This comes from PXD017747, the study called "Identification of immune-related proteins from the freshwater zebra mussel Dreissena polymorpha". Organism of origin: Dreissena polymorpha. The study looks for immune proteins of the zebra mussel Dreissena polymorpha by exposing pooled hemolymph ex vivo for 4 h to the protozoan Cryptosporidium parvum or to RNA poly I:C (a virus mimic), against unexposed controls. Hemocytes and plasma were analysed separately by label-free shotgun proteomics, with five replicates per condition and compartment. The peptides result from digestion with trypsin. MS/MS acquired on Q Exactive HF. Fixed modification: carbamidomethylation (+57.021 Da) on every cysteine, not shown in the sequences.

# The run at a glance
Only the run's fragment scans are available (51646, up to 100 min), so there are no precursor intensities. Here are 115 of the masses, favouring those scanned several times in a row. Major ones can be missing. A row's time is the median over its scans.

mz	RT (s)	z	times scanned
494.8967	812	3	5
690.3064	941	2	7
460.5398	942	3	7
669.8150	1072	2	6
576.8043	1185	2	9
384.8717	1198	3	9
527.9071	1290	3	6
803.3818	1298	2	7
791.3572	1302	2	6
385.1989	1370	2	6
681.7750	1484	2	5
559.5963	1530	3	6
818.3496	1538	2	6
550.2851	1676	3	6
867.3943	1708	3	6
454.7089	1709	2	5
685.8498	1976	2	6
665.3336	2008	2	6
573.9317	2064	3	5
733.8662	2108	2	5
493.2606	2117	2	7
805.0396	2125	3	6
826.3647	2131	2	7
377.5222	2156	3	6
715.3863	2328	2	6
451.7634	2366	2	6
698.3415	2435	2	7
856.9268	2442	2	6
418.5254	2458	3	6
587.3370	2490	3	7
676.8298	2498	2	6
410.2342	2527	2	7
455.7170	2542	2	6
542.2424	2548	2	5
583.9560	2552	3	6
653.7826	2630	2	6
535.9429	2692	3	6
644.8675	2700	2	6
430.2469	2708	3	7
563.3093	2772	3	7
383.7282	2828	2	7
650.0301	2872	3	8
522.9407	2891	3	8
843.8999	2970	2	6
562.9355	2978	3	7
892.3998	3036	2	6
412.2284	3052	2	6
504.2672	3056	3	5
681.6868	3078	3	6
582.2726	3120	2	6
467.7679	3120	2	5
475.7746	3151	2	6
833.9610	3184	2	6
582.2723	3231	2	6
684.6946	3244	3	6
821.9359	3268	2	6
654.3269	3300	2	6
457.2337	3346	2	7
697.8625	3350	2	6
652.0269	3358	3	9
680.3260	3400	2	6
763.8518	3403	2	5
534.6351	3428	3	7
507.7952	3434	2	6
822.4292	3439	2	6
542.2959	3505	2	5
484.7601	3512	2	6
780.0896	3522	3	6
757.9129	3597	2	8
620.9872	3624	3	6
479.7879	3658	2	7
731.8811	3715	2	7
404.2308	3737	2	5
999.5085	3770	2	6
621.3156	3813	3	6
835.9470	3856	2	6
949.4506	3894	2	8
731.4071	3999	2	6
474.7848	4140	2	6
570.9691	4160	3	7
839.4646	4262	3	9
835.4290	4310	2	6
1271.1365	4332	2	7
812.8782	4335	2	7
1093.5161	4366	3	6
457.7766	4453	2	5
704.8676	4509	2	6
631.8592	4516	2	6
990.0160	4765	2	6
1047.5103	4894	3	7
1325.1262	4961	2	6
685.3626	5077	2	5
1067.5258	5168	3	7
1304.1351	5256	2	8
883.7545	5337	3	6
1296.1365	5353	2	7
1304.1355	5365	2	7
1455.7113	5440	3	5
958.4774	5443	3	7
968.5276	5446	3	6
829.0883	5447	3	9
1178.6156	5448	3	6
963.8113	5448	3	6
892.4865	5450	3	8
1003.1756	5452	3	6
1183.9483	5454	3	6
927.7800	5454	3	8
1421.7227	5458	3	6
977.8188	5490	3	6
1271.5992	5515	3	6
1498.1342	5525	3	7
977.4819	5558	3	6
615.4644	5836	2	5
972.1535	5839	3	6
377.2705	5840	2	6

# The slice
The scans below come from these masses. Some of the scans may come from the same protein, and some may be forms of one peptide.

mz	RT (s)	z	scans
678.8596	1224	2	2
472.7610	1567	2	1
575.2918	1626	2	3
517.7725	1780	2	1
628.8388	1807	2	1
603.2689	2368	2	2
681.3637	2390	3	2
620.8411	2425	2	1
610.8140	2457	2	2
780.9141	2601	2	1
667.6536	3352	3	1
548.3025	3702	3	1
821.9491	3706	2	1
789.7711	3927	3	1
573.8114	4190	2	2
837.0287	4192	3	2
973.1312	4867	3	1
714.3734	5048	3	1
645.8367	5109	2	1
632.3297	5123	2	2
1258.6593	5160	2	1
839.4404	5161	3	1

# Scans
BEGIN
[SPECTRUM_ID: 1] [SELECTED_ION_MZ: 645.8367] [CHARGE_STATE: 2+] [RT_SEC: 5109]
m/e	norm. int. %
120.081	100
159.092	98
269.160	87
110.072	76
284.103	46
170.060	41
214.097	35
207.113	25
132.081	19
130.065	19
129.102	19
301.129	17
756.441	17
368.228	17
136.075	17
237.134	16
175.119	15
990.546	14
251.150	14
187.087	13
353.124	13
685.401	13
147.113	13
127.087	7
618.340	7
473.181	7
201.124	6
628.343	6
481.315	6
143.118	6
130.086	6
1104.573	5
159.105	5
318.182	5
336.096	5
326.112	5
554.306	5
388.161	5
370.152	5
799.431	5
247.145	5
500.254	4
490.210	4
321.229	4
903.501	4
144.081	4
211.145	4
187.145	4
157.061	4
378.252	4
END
Peak identities: imm H (110.072) | imm F (120.081) | imm W (159.092) | VH internal (237.134) | y2-H2O (251.150) | y2 (269.160) | b2-NH3 (284.103) | b2 (301.129) | GFL internal (318.182) | y3 (368.228) | b3-H2O (370.152) | b3 (388.161) | y4 (481.315) | y6 (685.401) | y7 (756.441) | y8 (903.501) | y9 (990.546) | y10 (1104.573)
Best hit: WNSFAGFLVHL
Posterior probability: 99%

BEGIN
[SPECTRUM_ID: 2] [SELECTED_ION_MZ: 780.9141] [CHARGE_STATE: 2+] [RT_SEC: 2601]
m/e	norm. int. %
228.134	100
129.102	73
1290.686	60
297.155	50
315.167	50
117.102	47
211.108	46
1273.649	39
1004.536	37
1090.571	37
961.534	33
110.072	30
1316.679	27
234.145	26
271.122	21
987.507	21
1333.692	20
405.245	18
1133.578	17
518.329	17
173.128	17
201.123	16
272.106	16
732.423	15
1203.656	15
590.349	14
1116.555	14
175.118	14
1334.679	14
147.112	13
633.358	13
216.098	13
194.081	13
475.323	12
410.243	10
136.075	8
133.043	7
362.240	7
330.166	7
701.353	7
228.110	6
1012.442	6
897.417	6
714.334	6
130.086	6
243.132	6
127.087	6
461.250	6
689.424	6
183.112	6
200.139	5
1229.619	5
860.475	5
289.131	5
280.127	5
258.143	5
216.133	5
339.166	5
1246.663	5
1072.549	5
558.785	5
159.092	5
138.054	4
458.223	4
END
Peak identities: y1-H2O (129.102) | y1-NH3 (130.086) | y1 (147.112) | a2 (200.139) | b2-NH3 (211.108) | b2 (228.134) | b3-H2O (297.155) | b3 (315.167) | SLE internal (330.166) | b4-H2O (410.243) | QSLE internal (458.223) | y10-NH3(2+) (558.785) | y9-NH3 (987.507) | y9 (1004.536) | y10-NH3 (1116.555) | y10 (1133.578) | y11 (1246.663) | y12-NH3 (1316.679) | y12 (1333.692)
Best hit: VQSLEGTQADLK[Carbamyl]TK
Posterior probability: 40%

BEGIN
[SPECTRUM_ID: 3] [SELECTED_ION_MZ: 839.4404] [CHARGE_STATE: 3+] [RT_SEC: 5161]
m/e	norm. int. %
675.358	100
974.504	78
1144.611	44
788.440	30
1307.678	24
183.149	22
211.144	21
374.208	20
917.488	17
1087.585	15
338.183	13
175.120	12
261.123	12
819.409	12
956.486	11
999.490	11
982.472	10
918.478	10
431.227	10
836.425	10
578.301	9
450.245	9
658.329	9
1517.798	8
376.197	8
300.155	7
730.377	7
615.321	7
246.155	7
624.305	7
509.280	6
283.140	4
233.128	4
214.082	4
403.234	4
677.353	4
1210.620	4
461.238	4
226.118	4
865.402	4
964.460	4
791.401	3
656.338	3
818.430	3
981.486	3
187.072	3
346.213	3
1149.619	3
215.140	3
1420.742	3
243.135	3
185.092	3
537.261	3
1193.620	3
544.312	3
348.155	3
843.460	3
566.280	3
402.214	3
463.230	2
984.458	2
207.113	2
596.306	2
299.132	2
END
Peak identities: y1 (175.120) | PL-CO internal (183.149) | SP internal (185.092) | GE internal (187.072) | PL internal (211.144) | EL-CO internal (215.140) | PQ internal (226.118) | PY-CO internal (233.128) | EL internal (243.135) | y2 (246.155) | PY internal (261.123) | PQG internal (283.140) | LGE internal (300.155) | y6(2+) (338.183) | SPY internal (348.155) | PYL internal (374.208) | b3 (376.197) | PLYG internal (431.227) | y4 (450.245) | SPYL internal (461.238) | b4 (463.230) | PLYGL internal (544.312) | y5 (578.301) | b10-H2O(2+) (596.306) | y6-NH3 (658.329) | y6 (675.358) | y7 (788.440) | b14-H2O(2+) (791.401) | b7-H2O (818.430) | b7-NH3 (819.409) | b7 (836.425) | y8 (917.488) | y9-H2O (956.486) | y9 (974.504) | b8-H2O (981.486) | b8-NH3 (982.472) | b8 (999.490) | y10 (1087.585) | y11 (1144.611) | y12 (1307.678) | y13 (1420.742) | y14 (1517.798)
Best hit: FGK[Carbamyl]SPYLYPLYGLGELPQGFAR
Posterior probability: 85%

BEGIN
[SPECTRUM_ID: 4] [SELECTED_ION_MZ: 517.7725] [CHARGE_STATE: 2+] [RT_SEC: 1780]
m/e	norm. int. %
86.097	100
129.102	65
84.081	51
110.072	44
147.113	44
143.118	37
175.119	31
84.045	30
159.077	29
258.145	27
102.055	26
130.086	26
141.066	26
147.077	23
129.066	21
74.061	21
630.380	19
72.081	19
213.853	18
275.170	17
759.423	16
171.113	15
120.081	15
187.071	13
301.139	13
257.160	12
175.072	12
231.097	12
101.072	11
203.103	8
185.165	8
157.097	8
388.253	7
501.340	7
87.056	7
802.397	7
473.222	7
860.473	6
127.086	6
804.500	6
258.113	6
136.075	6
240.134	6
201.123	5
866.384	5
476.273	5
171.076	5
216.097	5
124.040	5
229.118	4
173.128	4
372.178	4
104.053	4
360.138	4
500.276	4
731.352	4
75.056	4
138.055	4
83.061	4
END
Peak identities: imm T (74.061) | imm E-H2O (84.045) | imm K-NH3 (84.081) | imm L/I (86.097) | imm Q (101.072) | imm E (102.055) | y1-H2O (129.102) | y1-NH3 (130.086) | a2 (147.077) | y1 (147.113) | b2 (175.072) | y2-H2O (257.160) | b3-H2O (258.113) | y2-NH3 (258.145) | y2 (275.170) | TEE internal (360.138) | EEL internal (372.178) | y3 (388.253) | TEEL internal (473.222) | y4 (501.340) | y5 (630.380) | y6 (759.423) | y7 (860.473)
Best hit: SSTEELIQK
Posterior probability: 99%

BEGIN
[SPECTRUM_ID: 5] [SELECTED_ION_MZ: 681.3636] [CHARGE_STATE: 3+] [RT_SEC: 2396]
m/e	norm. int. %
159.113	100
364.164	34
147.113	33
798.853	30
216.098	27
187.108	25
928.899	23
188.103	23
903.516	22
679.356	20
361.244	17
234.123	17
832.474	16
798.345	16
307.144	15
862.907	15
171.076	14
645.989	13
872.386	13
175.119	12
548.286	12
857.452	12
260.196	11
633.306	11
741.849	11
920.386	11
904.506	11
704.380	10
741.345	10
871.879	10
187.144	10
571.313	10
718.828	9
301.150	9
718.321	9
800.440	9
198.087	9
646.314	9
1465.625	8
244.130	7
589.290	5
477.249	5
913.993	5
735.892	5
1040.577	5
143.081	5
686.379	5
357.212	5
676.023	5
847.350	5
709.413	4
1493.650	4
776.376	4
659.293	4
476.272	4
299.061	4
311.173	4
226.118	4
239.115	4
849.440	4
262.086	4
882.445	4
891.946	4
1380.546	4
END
Peak identities: y1 (147.113) | a2 (188.103) | b2-H2O (198.087) | b2 (216.098) | y2 (260.196) | b3-H2O (311.173) | LDK internal (357.212) | y3 (361.244) | y4 (476.272) | y10(2+) (571.313) | y12(2+) (679.356) | y6-H2O (686.379) | y6 (704.380) | y13(2+) (735.892) | y7 (832.474) | y15(2+) (857.452) | b16(2+) (891.946) | y8 (903.516) | y16(2+) (913.993) | y9 (1040.577)
Best hit: NTLDKISETHAKVEDTLK
Posterior probability: 99%
Likely also present: SVNFCEEDRQTEALGCK, 3+, precursor 681.63. Ions: b2 (187.108) | b3 (301.150) | y2 (307.144) | y3 (364.164) | y4 (477.249) | y5 (548.286)

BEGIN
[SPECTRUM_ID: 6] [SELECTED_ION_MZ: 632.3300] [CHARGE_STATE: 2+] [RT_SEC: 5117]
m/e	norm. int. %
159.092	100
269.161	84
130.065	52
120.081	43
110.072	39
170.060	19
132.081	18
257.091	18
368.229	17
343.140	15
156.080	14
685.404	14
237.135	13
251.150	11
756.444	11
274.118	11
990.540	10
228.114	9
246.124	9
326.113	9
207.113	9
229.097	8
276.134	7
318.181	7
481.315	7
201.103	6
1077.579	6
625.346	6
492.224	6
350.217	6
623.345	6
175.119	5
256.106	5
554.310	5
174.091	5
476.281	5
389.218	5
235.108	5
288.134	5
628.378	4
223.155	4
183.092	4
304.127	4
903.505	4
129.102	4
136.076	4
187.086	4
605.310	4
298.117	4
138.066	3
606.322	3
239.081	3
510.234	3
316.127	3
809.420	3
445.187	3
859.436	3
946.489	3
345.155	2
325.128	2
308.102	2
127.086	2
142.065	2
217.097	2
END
Peak identities: imm H (110.072) | imm F (120.081) | imm W (159.092) | SF-CO internal (207.113) | SF-H2O internal (217.097) | SF internal (235.108) | VH internal (237.135) | a2 (246.124) | y2-H2O (251.150) | b2-H2O (256.106) | y2 (269.161) | b2 (274.118) | FAG internal (276.134) | GFL internal (318.181) | b3-H2O (343.140) | y3-H2O (350.217) | y3 (368.229) | AGFL internal (389.218) | y4 (481.315) | y5 (628.378) | y6 (685.404) | y7 (756.444) | y8 (903.505) | y9 (990.540) | y10 (1077.579)
Best hit: WSSFAGFLVHL
Posterior probability: 99%

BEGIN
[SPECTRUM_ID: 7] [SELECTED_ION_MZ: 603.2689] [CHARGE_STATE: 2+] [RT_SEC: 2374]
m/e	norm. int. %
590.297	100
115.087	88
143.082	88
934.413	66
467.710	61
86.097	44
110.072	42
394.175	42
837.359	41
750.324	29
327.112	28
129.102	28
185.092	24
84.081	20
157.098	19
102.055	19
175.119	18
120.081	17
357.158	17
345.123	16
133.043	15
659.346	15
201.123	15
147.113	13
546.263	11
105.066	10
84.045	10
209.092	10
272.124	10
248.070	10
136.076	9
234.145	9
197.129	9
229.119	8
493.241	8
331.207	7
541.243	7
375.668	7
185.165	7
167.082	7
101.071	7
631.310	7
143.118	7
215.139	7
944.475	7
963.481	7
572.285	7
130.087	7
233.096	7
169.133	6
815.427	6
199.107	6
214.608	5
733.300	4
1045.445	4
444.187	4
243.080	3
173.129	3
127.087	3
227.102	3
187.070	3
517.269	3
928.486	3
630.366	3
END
Peak identities: imm E-H2O (84.045) | imm K-NH3 (84.081) | imm E (102.055) | a2 (115.087) | y1-H2O (129.102) | y1-NH3 (130.087) | imm C(cam) (133.043) | b2 (143.082) | y1 (147.113) | PS-CO internal (157.098) | PS-H2O internal (167.082) | PV-CO internal (169.133) | PS internal (185.092) | PV internal (197.129) | EP-CO internal (199.107) | EP-H2O internal (209.092) | EP internal (227.102) | y2 (234.145) | SC internal (248.070) | b3 (272.124) | PSC-H2O internal (327.112) | PSC internal (345.123) | CPV internal (357.158) | y6(2+) (375.668) | y3 (394.175) | y8(2+) (467.710) | y4 (493.241) | PSCPV internal (541.243) | y5-H2O (572.285) | y5 (590.297) | y6-NH3 (733.300) | y6 (750.324) | y7 (837.359) | y8 (934.413) | y9-H2O (1045.445)
Best hit: AAEPSCPVCSK
Posterior probability: 99%

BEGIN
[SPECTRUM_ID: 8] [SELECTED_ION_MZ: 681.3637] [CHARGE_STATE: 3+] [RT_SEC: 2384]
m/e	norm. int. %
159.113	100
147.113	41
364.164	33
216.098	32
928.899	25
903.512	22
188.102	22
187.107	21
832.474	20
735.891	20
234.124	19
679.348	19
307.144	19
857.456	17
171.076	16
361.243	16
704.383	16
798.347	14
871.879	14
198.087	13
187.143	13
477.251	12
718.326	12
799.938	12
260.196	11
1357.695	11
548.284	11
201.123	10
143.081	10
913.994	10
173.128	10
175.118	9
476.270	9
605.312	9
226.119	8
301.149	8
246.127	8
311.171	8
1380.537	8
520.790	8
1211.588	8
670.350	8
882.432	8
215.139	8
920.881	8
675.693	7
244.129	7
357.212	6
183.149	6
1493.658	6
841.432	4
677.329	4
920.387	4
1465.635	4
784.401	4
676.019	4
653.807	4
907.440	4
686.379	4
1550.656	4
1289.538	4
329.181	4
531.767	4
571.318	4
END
The same precursor as scan 5 and at about the same time. Shared peaks include scan 5's y6, y7, y8, y10(2+), y12(2+), y13(2+), y15(2+) and y16(2+).
Peak identities: y1 (147.113) | IS-CO internal (173.128) | TL-CO internal (187.143) | a2 (188.102) | b2-H2O (198.087) | IS internal (201.123) | TL internal (215.139) | b2 (216.098) | DK internal (244.129) | y2 (260.196) | b3-H2O (311.171) | b3 (329.181) | LDK internal (357.212) | y3 (361.243) | y4 (476.270) | y9(2+) (520.790) | y10(2+) (571.318) | y5 (605.312) | y12-H2O(2+) (670.350) | precursor-NH3(3+) (675.693) | y12(2+) (679.348) | y6 (704.383) | y13(2+) (735.891) | y14(2+) (799.938) | y7 (832.474) | y15(2+) (857.456) | y8 (903.512) | y16(2+) (913.994) | y12 (1357.695)
Best hit: NTLDKISETHAKVEDTLK
Posterior probability: 99%
Likely also present: SVNFCEEDRQTEALGCK, 3+, precursor 681.63. Ions: b2 (187.107) | b3 (301.149) | y2 (307.144) | y3 (364.164) | y4 (477.251) | y5 (548.284) | y6 (677.329)

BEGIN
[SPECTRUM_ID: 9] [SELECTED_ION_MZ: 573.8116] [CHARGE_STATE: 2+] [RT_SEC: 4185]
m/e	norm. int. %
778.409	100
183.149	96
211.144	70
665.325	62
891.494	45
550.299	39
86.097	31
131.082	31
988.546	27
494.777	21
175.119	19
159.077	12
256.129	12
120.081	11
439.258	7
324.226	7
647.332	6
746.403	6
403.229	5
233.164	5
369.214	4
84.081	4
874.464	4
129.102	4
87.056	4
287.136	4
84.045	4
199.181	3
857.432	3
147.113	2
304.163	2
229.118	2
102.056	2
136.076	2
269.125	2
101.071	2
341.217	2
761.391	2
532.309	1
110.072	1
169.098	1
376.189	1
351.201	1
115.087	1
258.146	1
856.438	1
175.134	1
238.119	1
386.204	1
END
Peak identities: imm E-H2O (84.045) | imm L/I (86.097) | imm E (102.056) | imm F (120.081) | a2 (131.082) | b2 (159.077) | AP internal (169.098) | y1 (175.119) | PL-CO internal (183.149) | PL internal (211.144) | ID internal (229.118) | b3-H2O (238.119) | b3 (256.129) | y2-NH3 (287.136) | y2 (304.163) | PLI internal (324.226) | a4 (341.217) | b4-H2O (351.201) | b4 (369.214) | IDF internal (376.189) | y3-NH3 (386.204) | y3 (403.229) | PLID internal (439.258) | y8(2+) (494.777) | y4 (550.299) | y5 (665.325) | y6 (778.409) | y7-NH3 (874.464) | y7 (891.494) | y8 (988.546)
Best hit: SAPLIDFVER
Posterior probability: 99%

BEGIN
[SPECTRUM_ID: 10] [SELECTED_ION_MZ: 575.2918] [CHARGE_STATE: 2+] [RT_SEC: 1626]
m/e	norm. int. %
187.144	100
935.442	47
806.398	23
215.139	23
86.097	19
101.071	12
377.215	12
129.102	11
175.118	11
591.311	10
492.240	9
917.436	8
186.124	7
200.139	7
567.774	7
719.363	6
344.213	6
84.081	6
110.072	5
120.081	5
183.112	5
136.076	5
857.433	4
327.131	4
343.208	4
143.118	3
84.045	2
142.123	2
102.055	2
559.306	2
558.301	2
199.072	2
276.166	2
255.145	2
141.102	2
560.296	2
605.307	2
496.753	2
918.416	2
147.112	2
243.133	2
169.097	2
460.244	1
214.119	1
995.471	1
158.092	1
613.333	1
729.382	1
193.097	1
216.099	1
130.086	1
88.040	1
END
Peak identities: imm E-H2O (84.045) | imm L/I (86.097) | imm D (88.040) | imm Q (101.071) | imm E (102.055) | y1-NH3 (158.092) | y1 (175.118) | a2 (187.144) | b2 (215.139) | SQ internal (216.099) | IE internal (243.133) | y2 (276.166) | y3 (377.215) | y4 (492.240) | y5 (591.311) | y6 (719.363) | y7 (806.398) | y8-H2O (917.436) | y8-NH3 (918.416) | y8 (935.442)
Best hit: TIESQVDTTR
Posterior probability: 99%

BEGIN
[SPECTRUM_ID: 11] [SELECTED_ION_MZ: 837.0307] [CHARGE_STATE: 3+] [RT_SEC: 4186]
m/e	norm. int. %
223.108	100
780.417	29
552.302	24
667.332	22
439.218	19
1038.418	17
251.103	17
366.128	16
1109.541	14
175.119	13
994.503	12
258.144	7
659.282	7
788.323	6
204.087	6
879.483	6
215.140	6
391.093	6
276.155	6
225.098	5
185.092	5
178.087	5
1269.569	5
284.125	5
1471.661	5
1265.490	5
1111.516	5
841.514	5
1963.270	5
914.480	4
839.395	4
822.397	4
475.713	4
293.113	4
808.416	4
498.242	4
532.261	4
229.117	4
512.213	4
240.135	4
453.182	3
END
Peak identities: a2 (223.108) | SH internal (225.098) | LD internal (229.117) | b2 (251.103) | y2-H2O (258.144) | y2 (276.155) | YE internal (293.113) | b3 (366.128) | CDD internal (391.093) | y3 (439.218) | y4 (552.302) | y5 (667.332) | y6 (780.417) | y7 (879.483) | y8 (994.503) | b9 (1038.418) | y9 (1109.541) | y10 (1269.569) | y12 (1471.661)
Best hit: SYDATSHFETTCDDVLDLYEK
Posterior probability: 99%

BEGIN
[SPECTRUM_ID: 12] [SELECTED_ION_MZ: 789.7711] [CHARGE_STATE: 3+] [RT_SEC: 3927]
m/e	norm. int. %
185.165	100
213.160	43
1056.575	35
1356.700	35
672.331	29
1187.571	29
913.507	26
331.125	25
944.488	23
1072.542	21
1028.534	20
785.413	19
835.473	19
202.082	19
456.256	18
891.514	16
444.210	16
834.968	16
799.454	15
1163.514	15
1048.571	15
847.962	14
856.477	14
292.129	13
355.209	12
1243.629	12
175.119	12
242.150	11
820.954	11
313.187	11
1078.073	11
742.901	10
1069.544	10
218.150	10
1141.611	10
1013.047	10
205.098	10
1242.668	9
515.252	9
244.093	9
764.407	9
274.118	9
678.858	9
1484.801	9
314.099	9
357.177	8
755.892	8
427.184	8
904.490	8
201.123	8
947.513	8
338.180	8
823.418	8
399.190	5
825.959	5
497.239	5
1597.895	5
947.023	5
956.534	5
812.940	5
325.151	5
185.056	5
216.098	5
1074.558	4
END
Peak identities: none
Best hit: no reliable match

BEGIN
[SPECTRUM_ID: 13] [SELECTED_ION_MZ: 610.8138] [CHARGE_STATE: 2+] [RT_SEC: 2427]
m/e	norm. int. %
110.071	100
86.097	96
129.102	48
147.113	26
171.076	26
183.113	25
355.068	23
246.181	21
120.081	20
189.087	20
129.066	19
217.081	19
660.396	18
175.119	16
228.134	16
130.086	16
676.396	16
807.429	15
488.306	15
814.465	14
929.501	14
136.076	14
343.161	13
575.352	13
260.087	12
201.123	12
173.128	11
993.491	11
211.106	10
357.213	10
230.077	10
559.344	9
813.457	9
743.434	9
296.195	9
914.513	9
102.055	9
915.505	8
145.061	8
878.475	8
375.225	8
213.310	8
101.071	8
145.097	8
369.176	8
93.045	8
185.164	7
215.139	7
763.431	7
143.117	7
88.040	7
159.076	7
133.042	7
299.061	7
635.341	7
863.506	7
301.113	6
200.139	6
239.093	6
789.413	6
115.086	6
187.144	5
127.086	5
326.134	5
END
Peak identities: imm L/I (86.097) | imm D (88.040) | imm E (102.055) | y1-H2O (129.102) | y1-NH3 (130.086) | y1 (147.113) | a2 (200.139) | b2-NH3 (211.106) | b2 (228.134) | y2 (246.181) | NDA internal (301.113) | b3-NH3 (326.134) | b3 (343.161) | y3-H2O (357.213) | y3 (375.225) | y4 (488.306) | y5 (559.344) | y6 (660.396) | y7-CH4SO (743.434) | y7-H2O (789.413) | y7 (807.429) | y8-CH4SO (814.465) | y9 (993.491)
Best hit: LNDAM[Oxidation]TALEVK
Posterior probability: 99%

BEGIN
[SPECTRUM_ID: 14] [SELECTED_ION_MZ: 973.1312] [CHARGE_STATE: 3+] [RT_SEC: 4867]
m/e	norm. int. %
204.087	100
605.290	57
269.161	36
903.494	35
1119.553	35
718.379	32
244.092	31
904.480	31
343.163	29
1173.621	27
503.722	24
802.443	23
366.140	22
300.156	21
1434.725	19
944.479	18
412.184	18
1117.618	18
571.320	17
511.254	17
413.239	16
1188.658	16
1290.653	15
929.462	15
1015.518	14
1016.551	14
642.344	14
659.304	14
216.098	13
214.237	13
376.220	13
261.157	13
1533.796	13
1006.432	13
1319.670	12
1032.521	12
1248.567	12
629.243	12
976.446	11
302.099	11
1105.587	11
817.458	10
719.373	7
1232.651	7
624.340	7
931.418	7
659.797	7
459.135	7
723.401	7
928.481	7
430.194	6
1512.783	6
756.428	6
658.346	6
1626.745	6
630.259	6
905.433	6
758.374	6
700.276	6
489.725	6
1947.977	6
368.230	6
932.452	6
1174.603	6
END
Peak identities: y2 (269.161) | y3 (368.230) | y7 (756.428) | y8 (903.494) | y11 (1290.653) | b15 (1626.745)
Best hit: SIHSNAALYHQEGSMWNSFAGFLVHL selected as M+1
Posterior probability: 25%
Runners-up: SIHSN[Deamidated]AALYHQEGSMWNSFAGFLVHL, probability 20%; SIHSNAALYHQ[Deamidated]EGSMWNSFAGFLVHL, probability 5%
The 1 Da shift has two readings: isotope or deamidation.

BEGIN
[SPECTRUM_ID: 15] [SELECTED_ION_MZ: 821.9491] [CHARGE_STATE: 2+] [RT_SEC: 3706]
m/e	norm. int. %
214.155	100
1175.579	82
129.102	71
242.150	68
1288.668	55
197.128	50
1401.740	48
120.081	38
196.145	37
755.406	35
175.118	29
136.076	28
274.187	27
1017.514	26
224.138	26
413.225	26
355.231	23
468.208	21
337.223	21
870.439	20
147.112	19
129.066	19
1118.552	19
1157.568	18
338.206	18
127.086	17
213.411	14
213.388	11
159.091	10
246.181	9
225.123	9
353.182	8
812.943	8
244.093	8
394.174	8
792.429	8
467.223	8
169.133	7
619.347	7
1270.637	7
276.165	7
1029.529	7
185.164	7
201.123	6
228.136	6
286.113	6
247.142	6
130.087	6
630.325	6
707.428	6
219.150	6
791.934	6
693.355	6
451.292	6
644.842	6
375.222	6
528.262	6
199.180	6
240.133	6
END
Peak identities: imm F (120.081) | y1 (175.118) | a2 (214.155) | b2-H2O (224.138) | b2-NH3 (225.123) | b2 (242.150) | DQ internal (244.093) | y2 (276.165) | b3-H2O (337.223) | b3-NH3 (338.206) | b3 (355.231) | y3 (413.225) | b4-NH3 (451.292) | y11(2+) (644.842) | y6 (755.406) | precursor-H2O(2+) (812.943) | y7 (870.439) | y8 (1017.514) | y9 (1118.552) | y10-H2O (1157.568) | y10 (1175.579) | y11-H2O (1270.637) | y11 (1288.668) | y12 (1401.740)
Best hit: QILLGTFDQTIHTR
Posterior probability: 99%

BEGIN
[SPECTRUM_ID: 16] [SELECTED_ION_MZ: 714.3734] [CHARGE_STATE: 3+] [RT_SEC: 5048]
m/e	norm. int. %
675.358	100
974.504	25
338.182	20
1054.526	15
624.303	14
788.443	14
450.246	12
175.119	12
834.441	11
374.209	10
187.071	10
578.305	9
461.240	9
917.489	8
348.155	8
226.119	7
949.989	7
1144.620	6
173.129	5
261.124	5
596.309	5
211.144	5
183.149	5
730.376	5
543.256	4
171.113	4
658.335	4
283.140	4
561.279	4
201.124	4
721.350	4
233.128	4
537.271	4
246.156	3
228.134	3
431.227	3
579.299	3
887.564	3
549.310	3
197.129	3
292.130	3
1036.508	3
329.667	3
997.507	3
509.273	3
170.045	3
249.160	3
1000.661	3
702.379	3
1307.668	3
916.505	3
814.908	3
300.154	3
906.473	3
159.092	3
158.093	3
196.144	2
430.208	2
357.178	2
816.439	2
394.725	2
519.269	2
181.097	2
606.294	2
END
Relative to scan 3, the neutral mass is about 375.20 Da lighter. Shared peaks include scan 3's y5, y6, y6(2+), y7, y8, y9, y11 and y12. Shifted by that mass: that scan's b8 to 624.303 (b5 here).
Peak identities: y1-NH3 (158.093) | GL internal (171.113) | y1 (175.119) | PL-CO internal (183.149) | GE internal (187.071) | PL internal (211.144) | PQ internal (226.119) | GLG internal (228.134) | PY-CO internal (233.128) | y2 (246.156) | PY internal (261.124) | PQG internal (283.140) | LGE internal (300.154) | y6-NH3(2+) (329.667) | y6(2+) (338.182) | b3 (348.155) | GLGE internal (357.178) | PYL internal (374.209) | y7(2+) (394.725) | PQGF internal (430.208) | PLYG internal (431.227) | y4 (450.246) | b4 (461.240) | PYLY internal (537.271) | y5-NH3 (561.279) | y5 (578.305) | a5 (596.309) | b5-H2O (606.294) | b5 (624.303) | y6-NH3 (658.335) | y6 (675.358) | b6 (721.350) | y7 (788.443) | b7 (834.441) | y8 (917.489) | y9 (974.504) | b8 (997.507) | b9-H2O (1036.508) | b9 (1054.526) | y11 (1144.620) | y12 (1307.668)
Best hit: SPYLYPLYGLGELPQGFAR
Posterior probability: 99%

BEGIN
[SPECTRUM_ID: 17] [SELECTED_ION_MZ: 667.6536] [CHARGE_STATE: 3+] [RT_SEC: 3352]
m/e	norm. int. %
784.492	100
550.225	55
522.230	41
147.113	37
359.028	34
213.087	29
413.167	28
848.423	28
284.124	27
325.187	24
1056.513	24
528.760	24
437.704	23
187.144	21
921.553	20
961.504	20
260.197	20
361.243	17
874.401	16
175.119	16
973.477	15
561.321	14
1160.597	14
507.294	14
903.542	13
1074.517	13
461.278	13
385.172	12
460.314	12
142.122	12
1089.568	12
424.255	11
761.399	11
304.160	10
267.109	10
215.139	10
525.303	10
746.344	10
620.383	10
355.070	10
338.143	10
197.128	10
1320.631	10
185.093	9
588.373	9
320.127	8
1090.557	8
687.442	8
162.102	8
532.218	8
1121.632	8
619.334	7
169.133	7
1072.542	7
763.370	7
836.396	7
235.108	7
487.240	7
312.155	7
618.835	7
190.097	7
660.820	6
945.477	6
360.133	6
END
Peak identities: y1 (175.119) | a2 (187.144) | b2-H2O (197.128) | b2 (215.139) | b3-H2O (312.155) | y11(2+) (660.820) | y14(2+) (836.396) | y7 (848.423) | y8 (961.504) | y9-NH3 (1072.542) | y9 (1089.568) | y10 (1160.597) | y11 (1320.631)
Best hit: LTDFGFCAQLSNEQSKR
Posterior probability: 99%

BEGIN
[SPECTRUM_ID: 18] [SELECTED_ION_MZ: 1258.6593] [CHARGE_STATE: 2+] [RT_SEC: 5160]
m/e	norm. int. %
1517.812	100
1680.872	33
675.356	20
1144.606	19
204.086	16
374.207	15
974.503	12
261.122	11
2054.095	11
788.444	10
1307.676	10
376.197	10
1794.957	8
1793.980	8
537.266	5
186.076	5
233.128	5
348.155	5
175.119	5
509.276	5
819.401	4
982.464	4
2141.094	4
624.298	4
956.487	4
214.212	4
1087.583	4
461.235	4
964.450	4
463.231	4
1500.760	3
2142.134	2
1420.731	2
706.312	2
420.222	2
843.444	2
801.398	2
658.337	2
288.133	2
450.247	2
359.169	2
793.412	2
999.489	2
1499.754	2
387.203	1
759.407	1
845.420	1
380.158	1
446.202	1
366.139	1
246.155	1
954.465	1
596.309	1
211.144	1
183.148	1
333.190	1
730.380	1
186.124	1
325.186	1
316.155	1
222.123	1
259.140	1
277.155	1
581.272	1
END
Same neutral mass as scan 3, at another charge and at about the same time. Recurring here: scan 3's y4, y6, y7, y9, y10, y11, y12 and y14.
Peak identities: y1 (175.119) | PL-CO internal (183.148) | PL internal (211.144) | PY-CO internal (233.128) | y2 (246.155) | K[Carbamyl]S internal (259.140) | PY internal (261.122) | YL internal (277.155) | SPY internal (348.155) | b3-NH3 (359.169) | PYL internal (374.207) | b3 (376.197) | b4-NH3 (446.202) | y4 (450.247) | SPYL internal (461.235) | b4 (463.231) | PYLY internal (537.266) | y6-NH3 (658.337) | y6 (675.356) | b6-NH3 (706.312) | y14(2+) (759.407) | y7 (788.444) | b7-NH3 (819.401) | y9-H2O (956.487) | y9 (974.503) | b8-NH3 (982.464) | b8 (999.489) | y10 (1087.583) | y11 (1144.606) | y12 (1307.676) | y14-NH3 (1500.760) | y14 (1517.812) | y15 (1680.872) | y16 (1793.980) | y18 (2054.095) | y19 (2141.094)
Best hit: FGK[Carbamyl]SPYLYPLYGLGELPQGFAR
Posterior probability: 80%
Runners-up: [Carbamyl]-FGKSPYLYPLYGLGELPQGFAR, probability 10%
These differ only in where the modification sits.

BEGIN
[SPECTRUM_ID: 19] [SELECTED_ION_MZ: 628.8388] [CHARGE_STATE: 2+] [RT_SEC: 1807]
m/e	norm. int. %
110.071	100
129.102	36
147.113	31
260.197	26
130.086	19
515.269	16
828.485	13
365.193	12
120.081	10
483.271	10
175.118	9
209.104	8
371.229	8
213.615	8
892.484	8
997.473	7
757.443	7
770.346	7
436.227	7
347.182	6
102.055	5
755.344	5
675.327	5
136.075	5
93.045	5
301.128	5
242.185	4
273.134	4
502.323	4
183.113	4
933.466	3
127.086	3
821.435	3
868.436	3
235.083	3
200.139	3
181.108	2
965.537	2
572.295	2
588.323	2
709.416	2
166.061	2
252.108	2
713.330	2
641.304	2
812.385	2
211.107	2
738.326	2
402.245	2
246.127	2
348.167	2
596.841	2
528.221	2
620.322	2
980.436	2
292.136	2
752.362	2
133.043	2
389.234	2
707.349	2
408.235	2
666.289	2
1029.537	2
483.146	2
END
Peak identities: imm E (102.055) | imm H (110.071) | y1-H2O (129.102) | y1-NH3 (130.086) | y1 (147.113) | HA-CO internal (181.108) | a2 (200.139) | HA internal (209.104) | b2-NH3 (211.107) | y2-H2O (242.185) | NH internal (252.108) | y2 (260.197) | b5(2+) (292.136) | b3-H2O (347.182) | b3-NH3 (348.167) | b3 (365.193) | y3-H2O (371.229) | y3 (389.234) | a4 (408.235) | b4 (436.227) | y9-CH4SO(2+) (483.271) | y4 (502.323) | y9(2+) (515.269) | y10(2+) (572.295) | precursor-CH4SO(2+) (596.841) | precursor-NH3(2+) (620.322) | b7-NH3 (738.326) | b7 (755.344) | y7-CH4SO (757.443) | y7 (821.435) | y8-CH4SO (828.485) | b8 (868.436) | y8 (892.484) | y9-CH4SO (965.537) | b9-NH3 (980.436) | b9 (997.473) | y9 (1029.537)
Best hit: LNHAM[Oxidation]TALEIK
Posterior probability: 99%

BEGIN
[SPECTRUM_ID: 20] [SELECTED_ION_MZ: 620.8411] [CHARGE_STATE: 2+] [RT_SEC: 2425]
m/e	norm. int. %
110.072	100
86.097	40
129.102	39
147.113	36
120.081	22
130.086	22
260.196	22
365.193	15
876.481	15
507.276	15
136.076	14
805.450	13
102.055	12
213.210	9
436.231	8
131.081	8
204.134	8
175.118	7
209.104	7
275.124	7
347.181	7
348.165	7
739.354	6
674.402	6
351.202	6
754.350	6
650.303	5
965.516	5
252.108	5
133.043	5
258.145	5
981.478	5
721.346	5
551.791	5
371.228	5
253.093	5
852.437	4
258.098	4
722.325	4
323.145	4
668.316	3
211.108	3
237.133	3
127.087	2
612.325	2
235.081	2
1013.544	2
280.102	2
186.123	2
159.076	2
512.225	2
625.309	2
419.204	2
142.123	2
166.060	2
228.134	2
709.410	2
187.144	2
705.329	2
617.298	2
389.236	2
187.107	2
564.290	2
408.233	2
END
Relative to scan 19, this peptide measures about 16.00 Da lighter. Recurring here: that scan's b3, b4, y1, y2 and y3. Shifted by that mass: scan 19's b7 to 739.354, b8 to 852.437, b9 to 981.478, y7 to 805.450, y8 to 876.481.
Peak identities: imm L/I (86.097) | imm E (102.055) | imm H (110.072) | y1-H2O (129.102) | y1-NH3 (130.086) | y1 (147.113) | HA internal (209.104) | b2-NH3 (211.108) | b2 (228.134) | NH internal (252.108) | y2 (260.196) | NHA internal (323.145) | b3-H2O (347.181) | b3-NH3 (348.165) | b3 (365.193) | y3-H2O (371.228) | y3 (389.236) | a4 (408.233) | b4-NH3 (419.204) | b4 (436.231) | y9(2+) (507.276) | y10(2+) (564.290) | precursor-NH3(2+) (612.325) | b6-H2O (650.303) | b6 (668.316) | y6 (674.402) | b7-H2O (721.346) | b7-NH3 (722.325) | b7 (739.354) | y7 (805.450) | b8 (852.437) | y8 (876.481) | b9 (981.478) | y9 (1013.544)
Best hit: LNHAMTALEIK
Posterior probability: 99%

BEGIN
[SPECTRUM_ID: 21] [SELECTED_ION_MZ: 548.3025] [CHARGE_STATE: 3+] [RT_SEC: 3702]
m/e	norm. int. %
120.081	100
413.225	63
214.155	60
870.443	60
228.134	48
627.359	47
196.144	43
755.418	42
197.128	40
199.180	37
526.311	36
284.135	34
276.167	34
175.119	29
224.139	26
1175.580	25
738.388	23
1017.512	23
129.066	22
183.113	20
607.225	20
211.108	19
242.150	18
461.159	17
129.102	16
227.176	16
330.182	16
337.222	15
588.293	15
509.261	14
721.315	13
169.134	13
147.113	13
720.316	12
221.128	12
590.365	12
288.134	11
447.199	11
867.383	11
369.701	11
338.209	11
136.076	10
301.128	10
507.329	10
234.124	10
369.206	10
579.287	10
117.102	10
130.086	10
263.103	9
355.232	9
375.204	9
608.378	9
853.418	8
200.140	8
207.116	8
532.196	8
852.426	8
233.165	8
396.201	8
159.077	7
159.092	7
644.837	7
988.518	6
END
Same neutral mass as scan 15, at another charge and at about the same time. The peaks in common include scan 15's y1, y2, y3, y6, y7, y8, y10 and y11(2+).
Peak identities: imm F (120.081) | GT internal (159.077) | y1 (175.119) | IL-CO internal (199.180) | y3(2+) (207.116) | a2 (214.155) | b2-H2O (224.139) | IL internal (227.176) | b2 (242.150) | FD internal (263.103) | y2 (276.167) | b3-H2O (337.222) | b3-NH3 (338.209) | b3 (355.232) | y6-H2O(2+) (369.206) | y6-NH3(2+) (369.701) | y3-NH3 (396.201) | y3 (413.225) | b5-H2O (507.329) | y8(2+) (509.261) | y4 (526.311) | y10-H2O(2+) (579.287) | y10(2+) (588.293) | b6-H2O (608.378) | y5 (627.359) | y11(2+) (644.837) | y6-NH3 (738.388) | y6 (755.418) | y7-H2O (852.426) | y7-NH3 (853.418) | y7 (870.443) | y8 (1017.512) | y10 (1175.580)
Best hit: QILLGTFDQTIHTR
Posterior probability: 99%
Likely also present: INFLCYHAG, 2+, precursor 547.76. Ions: b2 (228.134) | y3 (284.135) | b3 (375.204) | y4 (447.199) | y5 (607.225) | y6 (720.316) | y7 (867.383)

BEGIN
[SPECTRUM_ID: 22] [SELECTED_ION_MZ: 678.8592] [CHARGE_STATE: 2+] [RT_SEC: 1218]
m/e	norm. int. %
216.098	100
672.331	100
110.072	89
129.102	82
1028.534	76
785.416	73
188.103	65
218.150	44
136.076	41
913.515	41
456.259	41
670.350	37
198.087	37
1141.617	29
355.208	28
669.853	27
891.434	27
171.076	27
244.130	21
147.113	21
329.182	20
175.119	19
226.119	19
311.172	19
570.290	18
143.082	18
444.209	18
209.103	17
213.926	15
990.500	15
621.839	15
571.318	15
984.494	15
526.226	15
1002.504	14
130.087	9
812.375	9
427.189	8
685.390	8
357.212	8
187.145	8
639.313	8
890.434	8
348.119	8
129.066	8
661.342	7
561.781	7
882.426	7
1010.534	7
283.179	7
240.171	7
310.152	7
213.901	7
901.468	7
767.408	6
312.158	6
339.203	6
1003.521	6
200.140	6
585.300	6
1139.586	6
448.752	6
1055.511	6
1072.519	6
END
Against scan 5, the neutral mass is about 685.37 Da lighter. Recurring here: that scan's b2 and y1. Moved by the same mass, divided by the ion's charge: scan 5's y8 to 218.150 (y2 here), y9 to 355.208 (y3 here), y16(2+) to 571.318 (y10(2+) here).
Peak identities: imm H (110.072) | y1-H2O (129.102) | y1-NH3 (130.087) | y1 (147.113) | a2 (188.103) | b2-H2O (198.087) | y2-H2O (200.140) | HA internal (209.103) | b2 (216.098) | y2 (218.150) | DK internal (244.130) | THA internal (310.152) | b3-H2O (311.172) | b3-NH3 (312.158) | b3 (329.182) | y3 (355.208) | LDK internal (357.212) | b4-NH3 (427.189) | b4 (444.209) | y8-NH3(2+) (448.752) | y4 (456.259) | b10-NH3(2+) (561.781) | b10(2+) (570.290) | y10(2+) (571.318) | y5 (585.300) | y11(2+) (621.839) | precursor-H2O(2+) (669.853) | precursor-NH3(2+) (670.350) | y6 (672.331) | b6 (685.390) | y7-H2O (767.408) | y7 (785.416) | b8 (901.468) | y8 (913.515) | b9-H2O (984.494) | b9 (1002.504) | y9-H2O (1010.534) | y9 (1028.534) | b10 (1139.586) | y10 (1141.617)
Best hit: NTLDKISETHAK
Posterior probability: 99%

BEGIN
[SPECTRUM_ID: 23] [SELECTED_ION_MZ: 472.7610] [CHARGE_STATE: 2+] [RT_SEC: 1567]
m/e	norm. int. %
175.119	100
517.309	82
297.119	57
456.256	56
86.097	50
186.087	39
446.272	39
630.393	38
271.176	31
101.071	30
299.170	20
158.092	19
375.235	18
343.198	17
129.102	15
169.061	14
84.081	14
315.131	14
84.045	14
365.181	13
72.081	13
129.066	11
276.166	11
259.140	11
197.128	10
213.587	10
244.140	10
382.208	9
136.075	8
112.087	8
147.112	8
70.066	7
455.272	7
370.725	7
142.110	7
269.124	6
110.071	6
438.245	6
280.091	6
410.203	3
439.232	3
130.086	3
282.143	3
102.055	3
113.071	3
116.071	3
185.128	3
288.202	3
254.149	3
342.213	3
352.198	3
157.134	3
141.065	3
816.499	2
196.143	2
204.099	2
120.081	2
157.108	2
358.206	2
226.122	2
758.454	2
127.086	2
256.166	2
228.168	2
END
Peak identities: imm V (72.081) | imm E-H2O (84.045) | imm L/I (86.097) | imm Q (101.071) | a1 (102.055) | imm R-NH3 (112.087) | y1-H2O (157.108) | IA-CO internal (157.134) | y1-NH3 (158.092) | b2-H2O (169.061) | y1 (175.119) | IA internal (185.128) | GQ internal (186.087) | IAA internal (256.166) | y2-NH3 (259.140) | y2 (276.166) | b3-H2O (297.119) | GQI internal (299.170) | b3 (315.131) | AAVT internal (343.198) | y3-NH3 (358.206) | y7-H2O(2+) (370.725) | y3 (375.235) | b4-H2O (410.203) | y4 (446.272) | y5 (517.309) | y6 (630.393) | y7 (758.454)
Best hit: EGQIAAVTR
Posterior probability: 99%

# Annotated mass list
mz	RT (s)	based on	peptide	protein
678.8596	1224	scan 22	NTLDKISETHAK	C1q domain-containing protein (A0A9D3Y3L1)
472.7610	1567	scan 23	EGQIAAVTR	non-specific serine/threonine protein kinase (A0A9D4MPZ4)
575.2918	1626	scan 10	TIESQVDTTR	C1q domain-containing protein (A0A9D4DKK9)
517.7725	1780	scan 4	SSTEELIQK	Peptidase M3A/M3B catalytic domain-containing protein (A0A9D4G236)
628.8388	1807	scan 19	LNHAM[Oxidation]TALEIK	C1q domain-containing protein (A0A9D3Y3L1)
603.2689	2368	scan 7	AAEPSCPVCSK	C1q domain-containing protein (A0A9D3Y3L1)
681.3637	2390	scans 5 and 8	NTLDKISETHAKVEDTLK	C1q domain-containing protein (A0A9D3Y3L1)
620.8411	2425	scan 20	LNHAMTALEIK	C1q domain-containing protein (A0A9D3Y3L1)
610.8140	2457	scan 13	LNDAM[Oxidation]TALEVK	a variant or close relative of C1q domain-containing protein (A0A9D3Y3L1)
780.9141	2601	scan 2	VQSLEGTQADLK[Carbamyl]TK (only a guess)	C1q domain-containing protein (A0A9D4DKK9), if the peptide is right
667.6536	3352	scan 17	LTDFGFCAQLSNEQSKR	non-specific serine/threonine protein kinase (A0A9D4MPZ4)
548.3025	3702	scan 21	QILLGTFDQTIHTR	Peptidase M3A/M3B catalytic domain-containing protein (A0A9D4G236)
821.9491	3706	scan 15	QILLGTFDQTIHTR	Peptidase M3A/M3B catalytic domain-containing protein (A0A9D4G236)
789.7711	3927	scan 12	unknown	-
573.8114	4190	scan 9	SAPLIDFVER	Rab GDP dissociation inhibitor (A0A9D4GSZ6)
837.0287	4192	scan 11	SYDATSHFETTCDDVLDLYEK	Rab GDP dissociation inhibitor (A0A9D4GSZ6)
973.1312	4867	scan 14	SIHSNAALYHQEGSMWNSFAGFLVHL selected as M+1 (only a guess)	C1q domain-containing protein (A0A9D3Y3L1), if the peptide is right
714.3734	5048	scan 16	SPYLYPLYGLGELPQGFAR	Rab GDP dissociation inhibitor (A0A9D4GSZ6)
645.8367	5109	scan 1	WNSFAGFLVHL	C1q domain-containing protein (A0A9D3Y3L1)
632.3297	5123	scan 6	WSSFAGFLVHL	a variant or close relative of C1q domain-containing protein (A0A9D3Y3L1)
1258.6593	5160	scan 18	FGK[Carbamyl]SPYLYPLYGLGELPQGFAR (site uncertain)	Rab GDP dissociation inhibitor (A0A9D4GSZ6)
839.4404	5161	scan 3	FGK[Carbamyl]SPYLYPLYGLGELPQGFAR	Rab GDP dissociation inhibitor (A0A9D4GSZ6)

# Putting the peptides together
- Scans 1, 5, 6, 7, 8, 13, 19, 20 and 22: 7 peptides of C1q domain-containing protein (DPMN_192642, A0A9D3Y3L1) or of its close relatives. Scan 14 may belong here too.
- Scans 3, 9, 11, 16 and 18: 4 peptides of Rab GDP dissociation inhibitor (DPMN_121140, A0A9D4GSZ6). These scans cover residues 199-208, 219-240 and 404-424 of its 443 residues.
- Scans 4, 15 and 21: 2 peptides of Peptidase M3A/M3B catalytic domain-containing protein (DPMN_137529, A0A9D4G236). These scans cover residues 20-28 and 538-551 of its 667 residues.
- Scans 17 and 23: 2 peptides of non-specific serine/threonine protein kinase (DPMN_004239, A0A9D4MPZ4). These scans cover residues 306-314 and 348-364 of its 486 residues.